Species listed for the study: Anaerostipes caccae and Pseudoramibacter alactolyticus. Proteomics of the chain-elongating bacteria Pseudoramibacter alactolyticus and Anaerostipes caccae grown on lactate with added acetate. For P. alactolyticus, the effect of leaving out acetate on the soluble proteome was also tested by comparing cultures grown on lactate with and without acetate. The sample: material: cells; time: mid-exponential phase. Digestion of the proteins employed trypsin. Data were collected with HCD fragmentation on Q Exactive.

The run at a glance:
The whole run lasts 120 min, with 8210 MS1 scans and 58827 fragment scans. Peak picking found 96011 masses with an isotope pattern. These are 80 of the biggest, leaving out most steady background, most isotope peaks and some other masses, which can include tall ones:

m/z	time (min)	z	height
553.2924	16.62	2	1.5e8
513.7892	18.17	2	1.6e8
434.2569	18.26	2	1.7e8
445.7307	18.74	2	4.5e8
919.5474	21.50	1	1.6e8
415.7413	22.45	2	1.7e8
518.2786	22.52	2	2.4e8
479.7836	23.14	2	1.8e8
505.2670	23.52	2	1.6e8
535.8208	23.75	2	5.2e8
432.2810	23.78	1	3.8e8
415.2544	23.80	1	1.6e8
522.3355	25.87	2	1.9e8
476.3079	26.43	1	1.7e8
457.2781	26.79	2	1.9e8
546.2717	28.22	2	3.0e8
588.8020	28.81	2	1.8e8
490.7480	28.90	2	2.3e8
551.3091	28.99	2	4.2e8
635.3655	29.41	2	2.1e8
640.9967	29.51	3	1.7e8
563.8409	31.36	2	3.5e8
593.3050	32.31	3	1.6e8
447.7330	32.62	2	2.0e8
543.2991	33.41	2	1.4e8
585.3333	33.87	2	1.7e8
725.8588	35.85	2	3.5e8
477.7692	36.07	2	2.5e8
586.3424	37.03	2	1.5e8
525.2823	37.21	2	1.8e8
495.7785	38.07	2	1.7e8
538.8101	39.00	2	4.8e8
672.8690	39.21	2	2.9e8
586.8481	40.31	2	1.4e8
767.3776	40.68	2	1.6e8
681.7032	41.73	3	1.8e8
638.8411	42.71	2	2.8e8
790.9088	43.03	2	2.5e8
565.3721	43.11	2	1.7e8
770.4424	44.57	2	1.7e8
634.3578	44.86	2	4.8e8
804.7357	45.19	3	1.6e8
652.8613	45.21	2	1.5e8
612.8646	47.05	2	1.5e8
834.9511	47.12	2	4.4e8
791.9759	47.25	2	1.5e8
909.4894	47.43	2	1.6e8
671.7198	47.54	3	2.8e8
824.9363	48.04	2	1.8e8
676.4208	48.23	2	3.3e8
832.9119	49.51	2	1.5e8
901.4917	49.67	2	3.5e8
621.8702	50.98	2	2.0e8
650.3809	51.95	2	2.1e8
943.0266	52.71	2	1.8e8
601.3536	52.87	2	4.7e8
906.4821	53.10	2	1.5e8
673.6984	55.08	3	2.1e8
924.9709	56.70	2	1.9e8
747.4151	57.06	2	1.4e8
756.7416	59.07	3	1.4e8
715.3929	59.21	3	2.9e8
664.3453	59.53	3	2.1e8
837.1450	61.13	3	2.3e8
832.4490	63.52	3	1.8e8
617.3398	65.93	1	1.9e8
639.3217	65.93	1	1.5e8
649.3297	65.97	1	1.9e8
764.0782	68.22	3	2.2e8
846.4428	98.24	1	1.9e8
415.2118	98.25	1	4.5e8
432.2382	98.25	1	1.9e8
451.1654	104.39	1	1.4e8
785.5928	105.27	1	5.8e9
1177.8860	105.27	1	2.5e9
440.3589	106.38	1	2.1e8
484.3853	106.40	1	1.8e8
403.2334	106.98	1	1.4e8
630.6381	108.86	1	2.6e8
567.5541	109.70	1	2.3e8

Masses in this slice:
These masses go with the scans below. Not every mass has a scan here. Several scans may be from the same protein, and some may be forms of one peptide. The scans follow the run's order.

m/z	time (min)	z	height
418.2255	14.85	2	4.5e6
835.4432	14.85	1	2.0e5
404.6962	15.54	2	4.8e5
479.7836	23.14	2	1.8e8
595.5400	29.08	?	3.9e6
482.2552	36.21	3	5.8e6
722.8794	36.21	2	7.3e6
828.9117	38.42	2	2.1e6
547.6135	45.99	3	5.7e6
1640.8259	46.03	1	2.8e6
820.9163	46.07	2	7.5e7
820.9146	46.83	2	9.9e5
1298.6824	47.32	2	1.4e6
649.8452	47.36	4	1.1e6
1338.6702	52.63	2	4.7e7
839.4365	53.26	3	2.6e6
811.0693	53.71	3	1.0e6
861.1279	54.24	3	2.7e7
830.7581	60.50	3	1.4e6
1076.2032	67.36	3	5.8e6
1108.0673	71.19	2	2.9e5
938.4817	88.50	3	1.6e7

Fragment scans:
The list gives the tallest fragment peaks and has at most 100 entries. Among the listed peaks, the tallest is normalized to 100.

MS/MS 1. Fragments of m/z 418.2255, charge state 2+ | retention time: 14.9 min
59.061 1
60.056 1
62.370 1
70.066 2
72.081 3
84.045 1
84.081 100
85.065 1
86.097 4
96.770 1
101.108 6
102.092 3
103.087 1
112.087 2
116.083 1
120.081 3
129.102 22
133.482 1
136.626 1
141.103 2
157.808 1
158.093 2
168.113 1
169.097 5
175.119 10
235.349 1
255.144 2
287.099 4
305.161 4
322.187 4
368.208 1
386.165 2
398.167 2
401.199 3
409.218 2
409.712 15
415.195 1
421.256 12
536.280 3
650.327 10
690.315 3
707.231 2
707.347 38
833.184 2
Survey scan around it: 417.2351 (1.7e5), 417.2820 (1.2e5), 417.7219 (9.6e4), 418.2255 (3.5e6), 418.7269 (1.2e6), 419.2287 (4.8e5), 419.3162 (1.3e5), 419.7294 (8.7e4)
Hits:
1. KGNDVFR, probability 0.99
Source protein: short-chain-enoyl-CoA hydratase (crt, B0M9N3, Anaerostipes caccae)
Annotation: 72.081 = imm. V, 84.081 = imm. K-NH3, 101.108 = a1+, 112.087 = imm. R-NH3, 120.081 = imm. F, 158.093 = y1-NH3+, 168.113 = b2-H2O+, 169.097 = b2-NH3+, 175.119 = y1+, 287.099 = int. GND, 305.161 = y2-NH3+, 322.187 = y2+, 386.165 = int. GNDV, 398.167 = b4-NH3+, 409.218 = precursor-H2O++, 409.712 = precursor-NH3++, 415.195 = b4+, 421.256 = y3+, 536.280 = y4+, 650.327 = y5+, 690.315 = y6-NH3+, 707.347 = y6+

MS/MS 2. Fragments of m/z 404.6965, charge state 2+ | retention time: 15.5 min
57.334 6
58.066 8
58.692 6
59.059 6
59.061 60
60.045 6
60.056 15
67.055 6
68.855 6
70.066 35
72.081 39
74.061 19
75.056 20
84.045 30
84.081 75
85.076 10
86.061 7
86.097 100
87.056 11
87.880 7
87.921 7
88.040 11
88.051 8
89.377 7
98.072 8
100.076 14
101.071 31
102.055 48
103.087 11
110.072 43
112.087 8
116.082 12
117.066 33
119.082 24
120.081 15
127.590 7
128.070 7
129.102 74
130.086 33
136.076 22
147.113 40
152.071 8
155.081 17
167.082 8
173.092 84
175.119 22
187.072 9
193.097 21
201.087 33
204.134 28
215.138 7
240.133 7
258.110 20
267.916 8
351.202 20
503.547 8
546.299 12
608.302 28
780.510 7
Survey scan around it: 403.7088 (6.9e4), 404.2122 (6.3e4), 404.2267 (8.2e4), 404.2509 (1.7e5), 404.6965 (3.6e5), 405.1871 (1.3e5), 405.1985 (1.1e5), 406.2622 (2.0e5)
Hits:
1. AEGEAFGK, probability 0.95
Source protein: short-chain-enoyl-CoA hydratase (crt, B0M9N3, Anaerostipes caccae)
Annotation: 84.045 = imm. E-H2O, 84.081 = imm. K-NH3, 102.055 = imm. E, 120.081 = imm. F, 129.102 = y1-H2O+, 130.086 = y1-NH3+, 147.113 = y1+, 173.092 = a2+, 201.087 = b2+, 204.134 = y2+, 258.110 = b3+, 351.202 = y3+, 608.302 = y6+

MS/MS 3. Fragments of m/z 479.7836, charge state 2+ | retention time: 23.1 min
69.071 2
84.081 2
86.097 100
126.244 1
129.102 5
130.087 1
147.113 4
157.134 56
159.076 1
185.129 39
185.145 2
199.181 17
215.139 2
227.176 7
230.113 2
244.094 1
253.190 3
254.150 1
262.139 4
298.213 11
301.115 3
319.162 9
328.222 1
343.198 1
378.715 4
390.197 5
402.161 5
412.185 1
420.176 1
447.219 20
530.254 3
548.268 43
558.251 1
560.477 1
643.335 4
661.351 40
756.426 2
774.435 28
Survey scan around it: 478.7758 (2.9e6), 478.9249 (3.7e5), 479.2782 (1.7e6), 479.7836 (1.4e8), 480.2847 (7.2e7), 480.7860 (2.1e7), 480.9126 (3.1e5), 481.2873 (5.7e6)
Hits:
1. ALILTGAGDK, probability 0.99
Source protein: short-chain-enoyl-CoA hydratase (crt, B0M9N3, Anaerostipes caccae)
Annotation: 84.081 = imm. K-NH3, 86.097 = imm. L/I, 129.102 = y1-H2O+, 130.087 = y1-NH3+, 147.113 = y1+, 157.134 = a2+, 159.076 = int. TG, 185.129 = b2+, 199.181 = int. LI-CO, 215.139 = int. LT, 227.176 = int. LI, 230.113 = int. TGA, 244.094 = int. AGD, 262.139 = y2+, 298.213 = b3+, 301.115 = int. GAGD, 319.162 = y3+, 328.222 = int. ILT, 343.198 = int. LTGA, 378.715 = y8-H2O++, 390.197 = y4+, 447.219 = y5+, 530.254 = y6-H2O+, 548.268 = y6+, 643.335 = y7-H2O+, 661.351 = y7+, 756.426 = y8-H2O+, 774.435 = y8+

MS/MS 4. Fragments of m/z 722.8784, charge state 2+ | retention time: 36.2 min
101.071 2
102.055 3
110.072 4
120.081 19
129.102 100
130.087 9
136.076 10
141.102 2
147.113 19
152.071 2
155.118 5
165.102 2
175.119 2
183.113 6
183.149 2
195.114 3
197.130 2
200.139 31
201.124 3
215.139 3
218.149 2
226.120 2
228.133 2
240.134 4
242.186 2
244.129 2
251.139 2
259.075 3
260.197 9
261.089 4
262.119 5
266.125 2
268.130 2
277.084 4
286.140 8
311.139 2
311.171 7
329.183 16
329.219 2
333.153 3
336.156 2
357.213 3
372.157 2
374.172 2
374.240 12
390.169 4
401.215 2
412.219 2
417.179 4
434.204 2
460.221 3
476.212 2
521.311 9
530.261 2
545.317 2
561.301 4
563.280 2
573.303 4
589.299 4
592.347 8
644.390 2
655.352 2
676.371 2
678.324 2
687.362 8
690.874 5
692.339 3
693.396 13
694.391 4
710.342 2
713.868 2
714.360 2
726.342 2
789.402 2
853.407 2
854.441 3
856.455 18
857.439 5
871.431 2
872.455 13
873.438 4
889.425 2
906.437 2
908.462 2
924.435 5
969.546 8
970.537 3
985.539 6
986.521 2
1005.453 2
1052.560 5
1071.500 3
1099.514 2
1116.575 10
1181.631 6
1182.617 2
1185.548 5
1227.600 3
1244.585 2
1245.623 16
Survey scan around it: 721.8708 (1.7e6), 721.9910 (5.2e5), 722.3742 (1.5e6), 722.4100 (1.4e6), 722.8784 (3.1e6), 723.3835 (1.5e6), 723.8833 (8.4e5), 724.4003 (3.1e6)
Hits:
1. AKEM(+15.99)IYTAFNIK, probability 0.99
Source protein: short-chain-enoyl-CoA hydratase (crt, B0M9N3, Anaerostipes caccae)
Annotation: 102.055 = imm. E, 120.081 = imm. F, 129.102 = y1-H2O+, 130.087 = y1-NH3+, 136.076 = imm. Y, 147.113 = y1+, 183.113 = b2-NH3+, 200.139 = b2+, 228.133 = int. NI, 242.186 = y2-H2O+, 259.075 = int. EM(+15.99)-H2O, 260.197 = y2+, 262.119 = int. FN, 277.084 = int. EM(+15.99), 311.171 = b3-H2O+, 329.183 = b3+, 336.156 = int. YTA, 357.213 = y3-NH3+, 372.157 = int. EM(+15.99)I-H2O, 374.240 = y3+, 390.169 = int. EM(+15.99)I, 412.219 = b4-CH4SO+, 434.204 = int. TAFN, 476.212 = b4+, 521.311 = y4+, 589.299 = b5+, 592.347 = y5+, 676.371 = y6-NH3+, 687.362 = y11++, 693.396 = y6+, 713.868 = precursor-H2O++, 714.360 = precursor-NH3++, 853.407 = b7+, 856.455 = y7+, 906.437 = b8-H2O+, 924.435 = b8+, 969.546 = y8+, 1071.500 = b9+, 1116.575 = y9+, 1185.548 = b10+, 1227.600 = y10-H2O+, 1245.623 = y10+

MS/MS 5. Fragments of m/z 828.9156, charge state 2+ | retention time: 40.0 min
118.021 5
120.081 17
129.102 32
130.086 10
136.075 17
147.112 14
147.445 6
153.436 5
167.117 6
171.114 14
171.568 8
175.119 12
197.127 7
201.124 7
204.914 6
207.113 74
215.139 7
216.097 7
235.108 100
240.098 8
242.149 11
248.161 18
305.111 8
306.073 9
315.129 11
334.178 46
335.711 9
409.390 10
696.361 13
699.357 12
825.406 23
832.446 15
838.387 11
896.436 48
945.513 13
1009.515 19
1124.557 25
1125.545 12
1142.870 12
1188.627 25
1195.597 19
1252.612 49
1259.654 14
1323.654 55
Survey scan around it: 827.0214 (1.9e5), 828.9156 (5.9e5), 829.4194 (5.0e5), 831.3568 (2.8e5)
Hits:
1. SFVAGADIAEM(+15.99)STLTK, probability 0.99
Source protein: short-chain-enoyl-CoA hydratase (crt, B0M9N3, Anaerostipes caccae)
Annotation: 120.081 = imm. F, 129.102 = y1-H2O+, 130.086 = y1-NH3+, 147.112 = y1+, 171.114 = int. VA, 197.127 = int. TL-H2O, 207.113 = a2+, 215.139 = int. TL, 235.108 = b2+, 248.161 = y2+, 315.129 = int. AGAD, 334.178 = b3+, 696.361 = y6+, 825.406 = y7+, 832.446 = y8-CH4SO+, 896.436 = y8+, 1009.515 = y9+, 1124.557 = y10+, 1195.597 = y11+, 1252.612 = y12+, 1259.654 = y13-CH4SO+, 1323.654 = y13+

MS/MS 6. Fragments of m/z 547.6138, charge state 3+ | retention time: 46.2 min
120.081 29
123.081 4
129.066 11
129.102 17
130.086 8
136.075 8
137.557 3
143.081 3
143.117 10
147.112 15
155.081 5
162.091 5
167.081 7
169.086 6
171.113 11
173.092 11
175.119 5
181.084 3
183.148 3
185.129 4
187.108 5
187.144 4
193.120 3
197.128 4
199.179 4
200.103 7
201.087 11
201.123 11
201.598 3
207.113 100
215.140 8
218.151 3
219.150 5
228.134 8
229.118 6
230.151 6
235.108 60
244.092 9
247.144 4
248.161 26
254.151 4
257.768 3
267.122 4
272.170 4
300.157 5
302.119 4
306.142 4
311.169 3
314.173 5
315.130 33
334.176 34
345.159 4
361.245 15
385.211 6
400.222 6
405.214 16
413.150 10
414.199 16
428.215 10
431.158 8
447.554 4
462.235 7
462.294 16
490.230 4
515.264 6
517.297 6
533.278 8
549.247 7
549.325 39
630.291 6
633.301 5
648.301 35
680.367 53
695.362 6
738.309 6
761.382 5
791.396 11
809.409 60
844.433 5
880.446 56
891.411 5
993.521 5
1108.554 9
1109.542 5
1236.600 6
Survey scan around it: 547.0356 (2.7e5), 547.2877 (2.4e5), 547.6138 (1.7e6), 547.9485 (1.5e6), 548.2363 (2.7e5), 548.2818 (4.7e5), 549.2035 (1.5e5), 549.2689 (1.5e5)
Against scan 5, the neutral mass is about 16.00 Da lighter. Recurring here: that scan's b2+, b3+, y1+ and y2+. Shifted by that mass: that scan's y6+ to 680.367, y7+ to 809.409, y8+ to 880.446, y9+ to 993.521, y10+ to 1108.554.
Hits:
1. SFVAGADIAEMSTLTK, probability 0.99
Source protein: short-chain-enoyl-CoA hydratase (crt, B0M9N3, Anaerostipes caccae)
Annotation: 120.081 = imm. F, 129.066 = int. AG, 129.102 = y1-H2O+, 130.086 = y1-NH3+, 143.117 = int. VA-CO, 147.112 = y1+, 171.113 = int. VA, 173.092 = int. AE-CO, 185.129 = int. IA, 187.144 = int. TL-CO, 197.128 = int. TL-H2O, 200.103 = int. AGA, 201.087 = int. AE, 201.123 = int. DI-CO, 207.113 = a2+, 215.140 = int. TL, 219.150 = int. FV-CO, 228.134 = int. VAG, 229.118 = int. DI, 230.151 = y2-H2O+, 235.108 = b2+, 244.092 = int. GAD, 247.144 = int. FV, 248.161 = y2+, 300.157 = int. ADI, 314.173 = int. IAE, 315.130 = int. AGAD, 334.176 = b3+, 361.245 = y3+, 405.214 = b4+, 462.235 = b5+, 462.294 = y4+, 515.264 = b6-H2O+, 533.278 = b6+, 549.325 = y5+, 630.291 = b7-H2O+, 648.301 = b7+, 680.367 = y6+, 761.382 = b8+, 791.396 = y7-H2O+, 809.409 = y7+, 880.446 = y8+, 993.521 = y9+, 1108.554 = y10+, 1236.600 = y12+

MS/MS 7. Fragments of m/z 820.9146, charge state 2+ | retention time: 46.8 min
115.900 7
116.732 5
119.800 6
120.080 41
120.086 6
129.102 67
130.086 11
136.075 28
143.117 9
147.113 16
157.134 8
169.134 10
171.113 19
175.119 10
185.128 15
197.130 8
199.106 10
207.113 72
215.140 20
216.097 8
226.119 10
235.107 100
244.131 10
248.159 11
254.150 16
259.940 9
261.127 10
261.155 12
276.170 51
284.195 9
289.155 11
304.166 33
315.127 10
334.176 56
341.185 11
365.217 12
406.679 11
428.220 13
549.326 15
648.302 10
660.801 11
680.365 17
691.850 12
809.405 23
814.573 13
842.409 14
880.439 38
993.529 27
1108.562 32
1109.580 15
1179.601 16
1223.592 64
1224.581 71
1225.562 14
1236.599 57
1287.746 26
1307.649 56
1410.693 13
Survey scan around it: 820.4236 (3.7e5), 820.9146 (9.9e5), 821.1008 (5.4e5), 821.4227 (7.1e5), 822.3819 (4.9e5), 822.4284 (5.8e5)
The same neutral mass as scan 6, at another charge. Recurring here: that scan's y2+, y5+, y6+, y7+, y8+, y9+, y10+ and y12+.
Hits:
1. SFVAGADIAEMSTLTK, probability 0.99
Source protein: short-chain-enoyl-CoA hydratase (crt, B0M9N3, Anaerostipes caccae)
Annotation: 120.080 = imm. F, 129.102 = y1-H2O+, 130.086 = y1-NH3+, 143.117 = int. VA-CO, 147.113 = y1+, 157.134 = int. IA-CO, 171.113 = int. VA, 185.128 = int. IA, 197.130 = int. TL-H2O, 207.113 = a2+, 215.140 = int. TL, 235.107 = b2+, 248.159 = y2+, 315.127 = int. AGAD, 334.176 = b3+, 549.326 = y5+, 648.302 = b7+, 680.365 = y6+, 809.405 = y7+, 880.439 = y8+, 993.529 = y9+, 1108.562 = y10+, 1179.601 = y11+, 1236.599 = y12+, 1307.649 = y13+

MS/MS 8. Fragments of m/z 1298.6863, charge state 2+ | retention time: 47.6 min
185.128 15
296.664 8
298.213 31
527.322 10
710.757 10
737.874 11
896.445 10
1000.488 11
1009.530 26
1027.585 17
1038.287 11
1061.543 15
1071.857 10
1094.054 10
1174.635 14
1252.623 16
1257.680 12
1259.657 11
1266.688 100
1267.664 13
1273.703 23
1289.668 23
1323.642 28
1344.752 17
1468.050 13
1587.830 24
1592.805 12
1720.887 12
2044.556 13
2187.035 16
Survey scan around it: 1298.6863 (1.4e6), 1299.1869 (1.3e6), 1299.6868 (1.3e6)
Relative to scan 5, the neutral mass is about 939.54 Da heavier. Recurring here: scan 5's y8+, y9+, y12+ and y13+. Shifted by that mass: scan 5's b2+ to 1174.635 (b12+ here), b3+ to 1273.703 (b13+ here).
Hits:
1. ALILTGAGDKSFVAGADIAEM(+15.99)STLTK, probability 0.90
Source protein: short-chain-enoyl-CoA hydratase (crt, B0M9N3, Anaerostipes caccae)
Annotation: 185.128 = b2+, 298.213 = b3+, 896.445 = y8+, 1009.530 = y9+, 1027.585 = b11+, 1174.635 = b12+, 1252.623 = y12+, 1266.688 = precursor-CH4SO++, 1273.703 = b13+, 1289.668 = precursor-H2O++, 1323.642 = y13+, 1344.752 = b14+, 1587.830 = b17+

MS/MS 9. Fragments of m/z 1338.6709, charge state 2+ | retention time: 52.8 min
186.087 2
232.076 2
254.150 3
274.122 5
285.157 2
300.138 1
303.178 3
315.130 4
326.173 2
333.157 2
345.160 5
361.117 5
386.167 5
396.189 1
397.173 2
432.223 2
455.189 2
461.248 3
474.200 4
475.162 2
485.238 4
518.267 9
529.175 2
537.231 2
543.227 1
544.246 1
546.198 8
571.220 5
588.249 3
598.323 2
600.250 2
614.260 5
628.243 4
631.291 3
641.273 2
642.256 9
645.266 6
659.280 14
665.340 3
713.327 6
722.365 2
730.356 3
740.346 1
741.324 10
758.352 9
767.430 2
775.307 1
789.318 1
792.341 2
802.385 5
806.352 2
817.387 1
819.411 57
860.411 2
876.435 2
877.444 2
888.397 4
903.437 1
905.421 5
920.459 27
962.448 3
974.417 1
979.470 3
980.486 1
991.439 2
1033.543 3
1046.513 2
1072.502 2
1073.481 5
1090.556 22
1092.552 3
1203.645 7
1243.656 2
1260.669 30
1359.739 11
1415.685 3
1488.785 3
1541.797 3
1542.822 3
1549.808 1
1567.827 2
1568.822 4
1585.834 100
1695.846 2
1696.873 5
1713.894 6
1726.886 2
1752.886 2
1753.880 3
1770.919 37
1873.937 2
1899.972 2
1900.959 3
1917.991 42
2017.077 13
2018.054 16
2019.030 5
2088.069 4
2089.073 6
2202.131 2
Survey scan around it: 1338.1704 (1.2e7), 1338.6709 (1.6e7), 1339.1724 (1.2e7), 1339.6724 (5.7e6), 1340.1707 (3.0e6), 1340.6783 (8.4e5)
Hits:
1. LC(+57.02)AENAVFGQPEVGLGITPGFGGTQR with an M+1 precursor, probability 0.99
Source protein: short-chain-enoyl-CoA hydratase (crt, B0M9N3, Anaerostipes caccae)
Annotation: 186.087 = int. NA, 232.076 = int. C(+57.02)A, 274.122 = b2+, 285.157 = int. NAV, 303.178 = y2+, 315.130 = int. AEN, 326.173 = int. PEV, 333.157 = int. FGQ, 345.160 = b3+, 361.117 = int. C(+57.02)AE, 386.167 = int. AENA, 432.223 = int. NAVF, 461.248 = y4+, 474.200 = b4+, 475.162 = int. C(+57.02)AEN, 518.267 = y5+, 571.220 = b5-NH3+, 588.249 = b5+, 631.291 = a6+, 641.273 = b6-H2O+, 642.256 = b6-NH3+, 659.280 = b6+, 665.340 = y6+, 722.365 = y7+, 730.356 = a7+, 740.346 = b7-H2O+, 741.324 = b7-NH3+, 758.352 = b7+, 802.385 = y8-NH3+, 819.411 = y8+, 877.444 = y18-NH3++, 888.397 = b8-NH3+, 903.437 = y9-NH3+, 905.421 = b8+, 920.459 = y9+, 962.448 = b9+, 1033.543 = y10+, 1072.502 = b10-H2O+, 1073.481 = b10-NH3+, 1090.556 = y11+, 1092.552 = y22-H2O++, 1203.645 = y12+, 1243.656 = y13-NH3+, 1260.669 = y13+, 1359.739 = y14+, 1415.685 = b13+, 1488.785 = y15+, 1567.827 = y16-H2O+, 1568.822 = y16-NH3+, 1585.834 = y16+, 1696.873 = y17-NH3+, 1713.894 = y17+, 1752.886 = y18-H2O+, 1753.880 = y18-NH3+, 1770.919 = y18+, 1899.972 = y19-H2O+, 1900.959 = y19-NH3+, 1917.991 = y19+, 2017.077 = y20+, 2088.069 = y21+, 2089.073 = y21+ M+1, 2202.131 = y22+

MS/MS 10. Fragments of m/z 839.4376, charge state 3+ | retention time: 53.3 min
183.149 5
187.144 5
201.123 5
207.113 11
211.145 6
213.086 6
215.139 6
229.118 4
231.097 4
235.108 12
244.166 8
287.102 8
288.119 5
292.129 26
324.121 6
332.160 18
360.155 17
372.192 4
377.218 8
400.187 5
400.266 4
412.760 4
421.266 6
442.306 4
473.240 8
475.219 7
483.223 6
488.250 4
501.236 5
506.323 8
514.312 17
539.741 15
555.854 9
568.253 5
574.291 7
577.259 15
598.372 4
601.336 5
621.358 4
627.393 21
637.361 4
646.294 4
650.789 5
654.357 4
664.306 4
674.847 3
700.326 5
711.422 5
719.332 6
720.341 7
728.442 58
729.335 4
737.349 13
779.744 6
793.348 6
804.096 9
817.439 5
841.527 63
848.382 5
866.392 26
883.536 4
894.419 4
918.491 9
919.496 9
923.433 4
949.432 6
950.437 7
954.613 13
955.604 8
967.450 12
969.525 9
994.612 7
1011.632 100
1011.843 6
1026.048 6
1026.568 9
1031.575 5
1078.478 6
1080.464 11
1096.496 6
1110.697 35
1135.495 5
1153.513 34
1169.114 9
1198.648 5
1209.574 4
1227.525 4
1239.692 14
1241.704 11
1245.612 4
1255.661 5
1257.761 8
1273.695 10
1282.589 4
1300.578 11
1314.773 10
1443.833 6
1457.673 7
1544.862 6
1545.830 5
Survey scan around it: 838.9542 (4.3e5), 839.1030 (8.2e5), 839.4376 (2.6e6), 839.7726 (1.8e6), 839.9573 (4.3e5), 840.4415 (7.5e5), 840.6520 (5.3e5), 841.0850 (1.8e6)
Hits:
1. (+42.01)-M(+15.99)EFITYETEGFVGILTINRPK, probability 0.90
Source protein: short-chain-enoyl-CoA hydratase (crt, B0M9N3, Anaerostipes caccae)
Annotation: 244.166 = y2+, 288.119 = int. TEG, 400.266 = y3+, 421.266 = y7++, 506.323 = y9++, 514.312 = y4+, 555.854 = y10++, 627.393 = y5+, 711.422 = y6-NH3+, 728.442 = y6+, 841.527 = y7+, 954.613 = y8+, 969.525 = y17++, 994.612 = y9-NH3+, 1011.632 = y9+, 1110.697 = y10+, 1257.761 = y11+, 1314.773 = y12+, 1443.833 = y13+, 1544.862 = y14+

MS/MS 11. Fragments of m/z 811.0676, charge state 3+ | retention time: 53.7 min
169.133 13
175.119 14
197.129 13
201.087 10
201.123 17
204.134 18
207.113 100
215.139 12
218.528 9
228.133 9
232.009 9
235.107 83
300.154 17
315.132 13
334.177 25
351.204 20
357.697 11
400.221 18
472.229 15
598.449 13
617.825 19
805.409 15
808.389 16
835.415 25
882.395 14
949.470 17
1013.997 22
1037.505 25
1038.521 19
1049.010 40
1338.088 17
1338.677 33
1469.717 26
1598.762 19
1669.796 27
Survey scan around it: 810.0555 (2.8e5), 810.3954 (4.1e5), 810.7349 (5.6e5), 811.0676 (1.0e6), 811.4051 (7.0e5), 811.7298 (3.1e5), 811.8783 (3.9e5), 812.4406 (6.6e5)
Hits:
1. SFVAGADIAEMSTLTKAEGEAFGK with an M+1 precursor, probability 0.90
Source protein: short-chain-enoyl-CoA hydratase (crt, B0M9N3, Anaerostipes caccae)
Annotation: 197.129 = int. TL-H2O, 201.087 = int. AE, 204.134 = y2+, 207.113 = a2+, 215.139 = int. TL, 228.133 = int. VAG, 235.107 = b2+, 300.154 = int. ADI, 315.132 = int. AGAD, 334.177 = b3+, 351.204 = y3+, 617.825 = y12-NH3++, 808.389 = y8+, 835.415 = y16++, 949.470 = y18++, 1049.010 = y21++, 1338.677 = y13+, 1469.717 = y14+, 1598.762 = y15+, 1669.796 = y16+

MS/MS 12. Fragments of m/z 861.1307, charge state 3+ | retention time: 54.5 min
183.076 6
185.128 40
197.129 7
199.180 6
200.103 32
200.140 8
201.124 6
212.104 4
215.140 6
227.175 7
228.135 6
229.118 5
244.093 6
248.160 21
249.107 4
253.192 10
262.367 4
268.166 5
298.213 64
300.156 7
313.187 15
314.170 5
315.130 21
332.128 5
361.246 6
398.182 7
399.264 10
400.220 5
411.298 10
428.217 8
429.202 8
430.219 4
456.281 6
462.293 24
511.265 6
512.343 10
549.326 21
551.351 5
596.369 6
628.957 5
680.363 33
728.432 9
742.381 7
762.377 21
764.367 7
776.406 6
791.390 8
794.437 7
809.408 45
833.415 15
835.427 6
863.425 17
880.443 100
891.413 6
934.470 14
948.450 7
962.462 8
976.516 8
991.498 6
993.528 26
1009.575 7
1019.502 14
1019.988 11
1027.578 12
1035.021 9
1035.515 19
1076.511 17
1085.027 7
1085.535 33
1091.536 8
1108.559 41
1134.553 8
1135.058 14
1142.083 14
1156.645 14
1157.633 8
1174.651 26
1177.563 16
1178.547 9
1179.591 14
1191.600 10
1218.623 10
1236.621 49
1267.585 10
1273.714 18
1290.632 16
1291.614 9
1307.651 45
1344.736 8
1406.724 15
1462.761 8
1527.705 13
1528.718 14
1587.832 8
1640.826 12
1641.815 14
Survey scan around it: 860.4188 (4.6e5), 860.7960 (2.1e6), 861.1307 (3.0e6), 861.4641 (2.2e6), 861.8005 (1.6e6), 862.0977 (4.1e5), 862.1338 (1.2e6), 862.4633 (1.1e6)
Hits:
1. ALILTGAGDKSFVAGADIAEMSTLTK with an M+1 precursor, probability 0.99
Source protein: short-chain-enoyl-CoA hydratase (crt, B0M9N3, Anaerostipes caccae)
Annotation: 185.128 = b2+, 197.129 = int. LT-H2O, 199.180 = int. LI-CO, 200.103 = int. AGA, 201.124 = int. DI-CO, 215.140 = int. LT, 227.175 = int. LI, 228.135 = int. VAG, 229.118 = int. DI, 244.093 = int. AGD, 248.160 = y2+, 298.213 = b3+, 300.156 = int. ADI, 314.170 = int. IAE, 315.130 = int. AGAD, 332.128 = int. AEM, 361.246 = y3+, 411.298 = b4+, 429.202 = int. DIAE, 462.293 = y4+, 512.343 = b5+, 549.326 = y5+, 551.351 = b6-H2O+, 680.363 = y6+, 791.390 = y7-H2O+, 809.408 = y7+, 863.425 = y8-NH3+, 880.443 = y8+, 962.462 = y19-NH3++, 976.516 = y9-NH3+, 993.528 = y9+, 1009.575 = b11-H2O+, 1027.578 = b11+, 1035.021 = y21++, 1035.515 = y21++ M+1, 1085.535 = y22++, 1091.536 = y10-NH3+, 1108.559 = y10+, 1142.083 = y23++, 1156.645 = b12-H2O+, 1157.633 = b12-NH3+, 1174.651 = b12+, 1179.591 = y11+, 1218.623 = y12-H2O+, 1236.621 = y12+, 1273.714 = b13+, 1290.632 = y13-NH3+, 1307.651 = y13+, 1344.736 = b14+, 1406.724 = y14+, 1587.832 = b17+, 1640.826 = y16+

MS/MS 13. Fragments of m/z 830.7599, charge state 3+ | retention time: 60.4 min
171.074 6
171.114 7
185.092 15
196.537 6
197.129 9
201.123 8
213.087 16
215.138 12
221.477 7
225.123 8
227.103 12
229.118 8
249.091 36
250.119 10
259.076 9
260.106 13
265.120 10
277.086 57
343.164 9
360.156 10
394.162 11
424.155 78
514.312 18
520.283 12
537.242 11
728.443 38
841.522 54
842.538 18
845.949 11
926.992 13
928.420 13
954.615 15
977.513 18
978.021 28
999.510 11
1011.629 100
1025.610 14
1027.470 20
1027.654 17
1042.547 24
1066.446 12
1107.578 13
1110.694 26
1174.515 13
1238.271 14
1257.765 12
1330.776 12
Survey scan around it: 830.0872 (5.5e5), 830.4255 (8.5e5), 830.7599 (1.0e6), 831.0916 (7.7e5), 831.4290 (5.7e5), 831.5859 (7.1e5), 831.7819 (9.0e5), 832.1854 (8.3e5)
Hits: no confident match

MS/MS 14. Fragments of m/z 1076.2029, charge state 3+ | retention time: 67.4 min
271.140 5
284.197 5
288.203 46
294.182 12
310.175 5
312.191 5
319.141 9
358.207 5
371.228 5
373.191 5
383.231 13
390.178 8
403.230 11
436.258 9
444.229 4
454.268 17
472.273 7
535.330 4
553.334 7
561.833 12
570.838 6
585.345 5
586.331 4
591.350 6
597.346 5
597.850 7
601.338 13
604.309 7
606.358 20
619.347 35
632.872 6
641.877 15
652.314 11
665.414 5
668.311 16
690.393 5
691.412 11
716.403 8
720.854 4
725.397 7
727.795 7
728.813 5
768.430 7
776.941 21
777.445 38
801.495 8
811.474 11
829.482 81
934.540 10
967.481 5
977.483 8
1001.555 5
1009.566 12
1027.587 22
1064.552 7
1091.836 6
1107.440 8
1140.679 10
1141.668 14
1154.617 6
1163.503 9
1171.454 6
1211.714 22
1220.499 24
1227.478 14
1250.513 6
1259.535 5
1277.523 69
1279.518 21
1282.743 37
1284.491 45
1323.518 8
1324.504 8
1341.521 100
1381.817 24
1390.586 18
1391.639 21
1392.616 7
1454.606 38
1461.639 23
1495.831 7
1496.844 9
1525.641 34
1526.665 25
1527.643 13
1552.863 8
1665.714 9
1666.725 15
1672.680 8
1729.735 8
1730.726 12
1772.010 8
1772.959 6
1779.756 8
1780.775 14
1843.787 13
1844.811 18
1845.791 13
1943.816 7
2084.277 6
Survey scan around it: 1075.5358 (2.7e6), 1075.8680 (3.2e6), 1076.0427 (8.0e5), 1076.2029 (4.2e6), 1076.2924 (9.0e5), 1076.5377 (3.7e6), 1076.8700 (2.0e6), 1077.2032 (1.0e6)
Hits:
1. KLETFPIPTIAAVNGFALGGGCEISM(+15.99)SCDIR, probability 0.98
Source protein: short-chain-enoyl-CoA hydratase (crt, B0M9N3, Anaerostipes caccae)
Annotation: 271.140 = int. VNG, 288.203 = y2+, 294.182 = int. IPT-H2O, 310.175 = b5++, 312.191 = int. IPT, 319.141 = int. NGF, 371.228 = b3+, 383.231 = int. PTIA, 390.178 = int. NGFA, 403.230 = y3+, 454.268 = b4-H2O+, 472.273 = b4+, 553.334 = int. PTIAAV, 561.833 = b10-H2O++, 570.838 = b10++, 591.350 = a5+, 597.346 = b11-H2O++, 597.850 = b11-NH3++, 601.338 = b5-H2O+, 606.358 = b11++, 619.347 = b5+, 632.872 = b12-H2O++, 641.877 = b12++, 691.412 = b13++, 716.403 = b6+, 728.813 = y14++, 768.430 = b15-NH3++, 776.941 = b15++, 777.445 = b15++ M+1, 811.474 = b7-H2O+, 829.482 = b7+, 1009.566 = b9-H2O+, 1027.587 = b9+, 1140.679 = b10+, 1211.714 = b11+, 1282.743 = b12+, 1381.817 = b13+, 1495.831 = b14+, 1496.844 = b14+ M+1, 1527.643 = y15+, 1552.863 = b15+, 1845.791 = y18+

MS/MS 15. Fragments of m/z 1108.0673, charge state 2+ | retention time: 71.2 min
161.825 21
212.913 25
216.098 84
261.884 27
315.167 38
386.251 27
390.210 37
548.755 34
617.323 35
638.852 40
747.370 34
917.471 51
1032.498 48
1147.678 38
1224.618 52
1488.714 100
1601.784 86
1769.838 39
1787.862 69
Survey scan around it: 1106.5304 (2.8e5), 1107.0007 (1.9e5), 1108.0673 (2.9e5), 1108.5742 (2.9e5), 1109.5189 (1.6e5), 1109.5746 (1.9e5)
Hits:
1. SQVLGEIDEVLDAVDLENTR, probability 0.90
Source protein: short-chain-enoyl-CoA hydratase (crt, B0M9N3, Anaerostipes caccae)
Annotation: 216.098 = b2+, 315.167 = b3+, 390.210 = y3+, 747.370 = y6+, 917.471 = y8+, 1032.498 = y9+, 1488.714 = y13+, 1787.862 = y16+

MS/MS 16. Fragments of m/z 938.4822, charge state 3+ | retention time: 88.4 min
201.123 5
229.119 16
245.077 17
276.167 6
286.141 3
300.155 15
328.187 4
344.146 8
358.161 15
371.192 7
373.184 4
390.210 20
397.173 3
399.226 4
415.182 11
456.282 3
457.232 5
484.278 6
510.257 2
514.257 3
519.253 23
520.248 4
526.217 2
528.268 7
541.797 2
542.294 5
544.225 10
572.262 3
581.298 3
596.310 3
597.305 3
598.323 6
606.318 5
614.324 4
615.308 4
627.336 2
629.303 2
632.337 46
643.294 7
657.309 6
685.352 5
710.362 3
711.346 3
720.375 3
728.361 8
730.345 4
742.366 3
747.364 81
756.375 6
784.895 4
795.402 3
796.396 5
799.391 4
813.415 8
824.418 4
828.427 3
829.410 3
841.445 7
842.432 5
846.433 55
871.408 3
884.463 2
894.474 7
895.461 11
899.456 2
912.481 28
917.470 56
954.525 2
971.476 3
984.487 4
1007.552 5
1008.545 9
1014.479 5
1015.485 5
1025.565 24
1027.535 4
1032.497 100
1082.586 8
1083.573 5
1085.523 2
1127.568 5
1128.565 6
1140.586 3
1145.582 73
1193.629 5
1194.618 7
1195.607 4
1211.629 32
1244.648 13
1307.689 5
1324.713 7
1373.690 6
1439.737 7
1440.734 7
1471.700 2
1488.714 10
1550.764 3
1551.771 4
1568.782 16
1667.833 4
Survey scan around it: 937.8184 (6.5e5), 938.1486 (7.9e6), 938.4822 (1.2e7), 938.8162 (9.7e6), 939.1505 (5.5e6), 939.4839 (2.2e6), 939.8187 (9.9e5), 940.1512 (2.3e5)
Hits:
1. ALN(+0.98)ALNSQVLGEIDEVLDAVDLENTR with an M+1 precursor, probability 0.90
Source protein: short-chain-enoyl-CoA hydratase (crt, B0M9N3, Anaerostipes caccae)
Annotation: 201.123 = int. LN(+0.98)-CO, 229.119 = int. LN(+0.98), 245.077 = int. DE, 276.167 = y2+, 286.141 = int. DAV, 300.155 = b3+, 328.187 = int. VLD, 344.146 = int. DEV, 358.161 = int. EID, 371.192 = b4+, 373.184 = y3-NH3+, 390.210 = y3+, 399.226 = int. VLGE, 415.182 = int. GEID, 456.282 = a5+, 457.232 = int. IDEV, 484.278 = b5+, 519.253 = y4+, 581.298 = b6-NH3+, 598.323 = b6+, 614.324 = y5-H2O+, 615.308 = y5-NH3+, 632.337 = y5+, 685.352 = b7+, 747.364 = y6+, 795.402 = b8-H2O+, 813.415 = b8+, 828.427 = y7-H2O+, 829.410 = y7-NH3+, 846.433 = y7+, 894.474 = b9-H2O+, 895.461 = b9-NH3+, 899.456 = y8-H2O+, 912.481 = b9+, 917.470 = y8+, 1007.552 = b10-H2O+, 1008.545 = b10-NH3+, 1014.479 = y9-H2O+, 1015.485 = y9-H2O+ M+1, 1025.565 = b10+, 1032.497 = y9+, 1082.586 = b11+, 1127.568 = y10-H2O+, 1128.565 = y10-NH3+, 1145.582 = y10+, 1211.629 = b12+, 1244.648 = y11+, 1307.689 = b13-NH3+, 1324.713 = b13+, 1373.690 = y12+, 1439.737 = b14+, 1440.734 = b14+ M+1, 1471.700 = y13-NH3+, 1488.714 = y13+, 1550.764 = b15-H2O+, 1551.771 = b15-H2O+ M+1, 1568.782 = b15+

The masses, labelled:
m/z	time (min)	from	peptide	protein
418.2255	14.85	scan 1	KGNDVFR	crt
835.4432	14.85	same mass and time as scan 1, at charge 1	KGNDVFR	crt
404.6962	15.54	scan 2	AEGEAFGK	crt
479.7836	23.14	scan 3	ALILTGAGDK	crt
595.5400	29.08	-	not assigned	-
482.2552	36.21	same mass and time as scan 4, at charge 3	AKEM(+15.99)IYTAFNIK	crt
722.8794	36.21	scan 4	AKEM(+15.99)IYTAFNIK	crt
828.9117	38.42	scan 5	SFVAGADIAEM(+15.99)STLTK	crt
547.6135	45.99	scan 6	SFVAGADIAEMSTLTK	crt
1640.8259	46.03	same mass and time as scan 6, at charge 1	SFVAGADIAEMSTLTK	crt
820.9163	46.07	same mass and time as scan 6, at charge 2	SFVAGADIAEMSTLTK	crt
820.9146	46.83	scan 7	SFVAGADIAEMSTLTK	crt
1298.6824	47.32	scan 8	ALILTGAGDKSFVAGADIAEM(+15.99)STLTK	crt
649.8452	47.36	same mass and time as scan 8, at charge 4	ALILTGAGDKSFVAGADIAEM(+15.99)STLTK	crt
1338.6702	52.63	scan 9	LC(+57.02)AENAVFGQPEVGLGITPGFGGTQR with an M+1 precursor	crt
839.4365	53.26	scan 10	(+42.01)-M(+15.99)EFITYETEGFVGILTINRPK	crt
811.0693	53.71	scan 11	SFVAGADIAEMSTLTKAEGEAFGK with an M+1 precursor	crt
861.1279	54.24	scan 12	ALILTGAGDKSFVAGADIAEMSTLTK with an M+1 precursor	crt
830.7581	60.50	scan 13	not assigned	-
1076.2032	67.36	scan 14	KLETFPIPTIAAVNGFALGGGCEISM(+15.99)SCDIR	crt
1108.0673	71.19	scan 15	SQVLGEIDEVLDAVDLENTR	crt
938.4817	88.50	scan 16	ALN(+0.98)ALNSQVLGEIDEVLDAVDLENTR with an M+1 precursor	crt

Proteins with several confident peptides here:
- Scans 1, 2, 3, 4, 5, 6, 7, 8, 9, 10, 11, 12, 14, 15 and 16: 12 peptides of short-chain-enoyl-CoA hydratase (crt, B0M9N3, Anaerostipes caccae). These scans cover residues 1-145 and 155-166 of its 258 residues.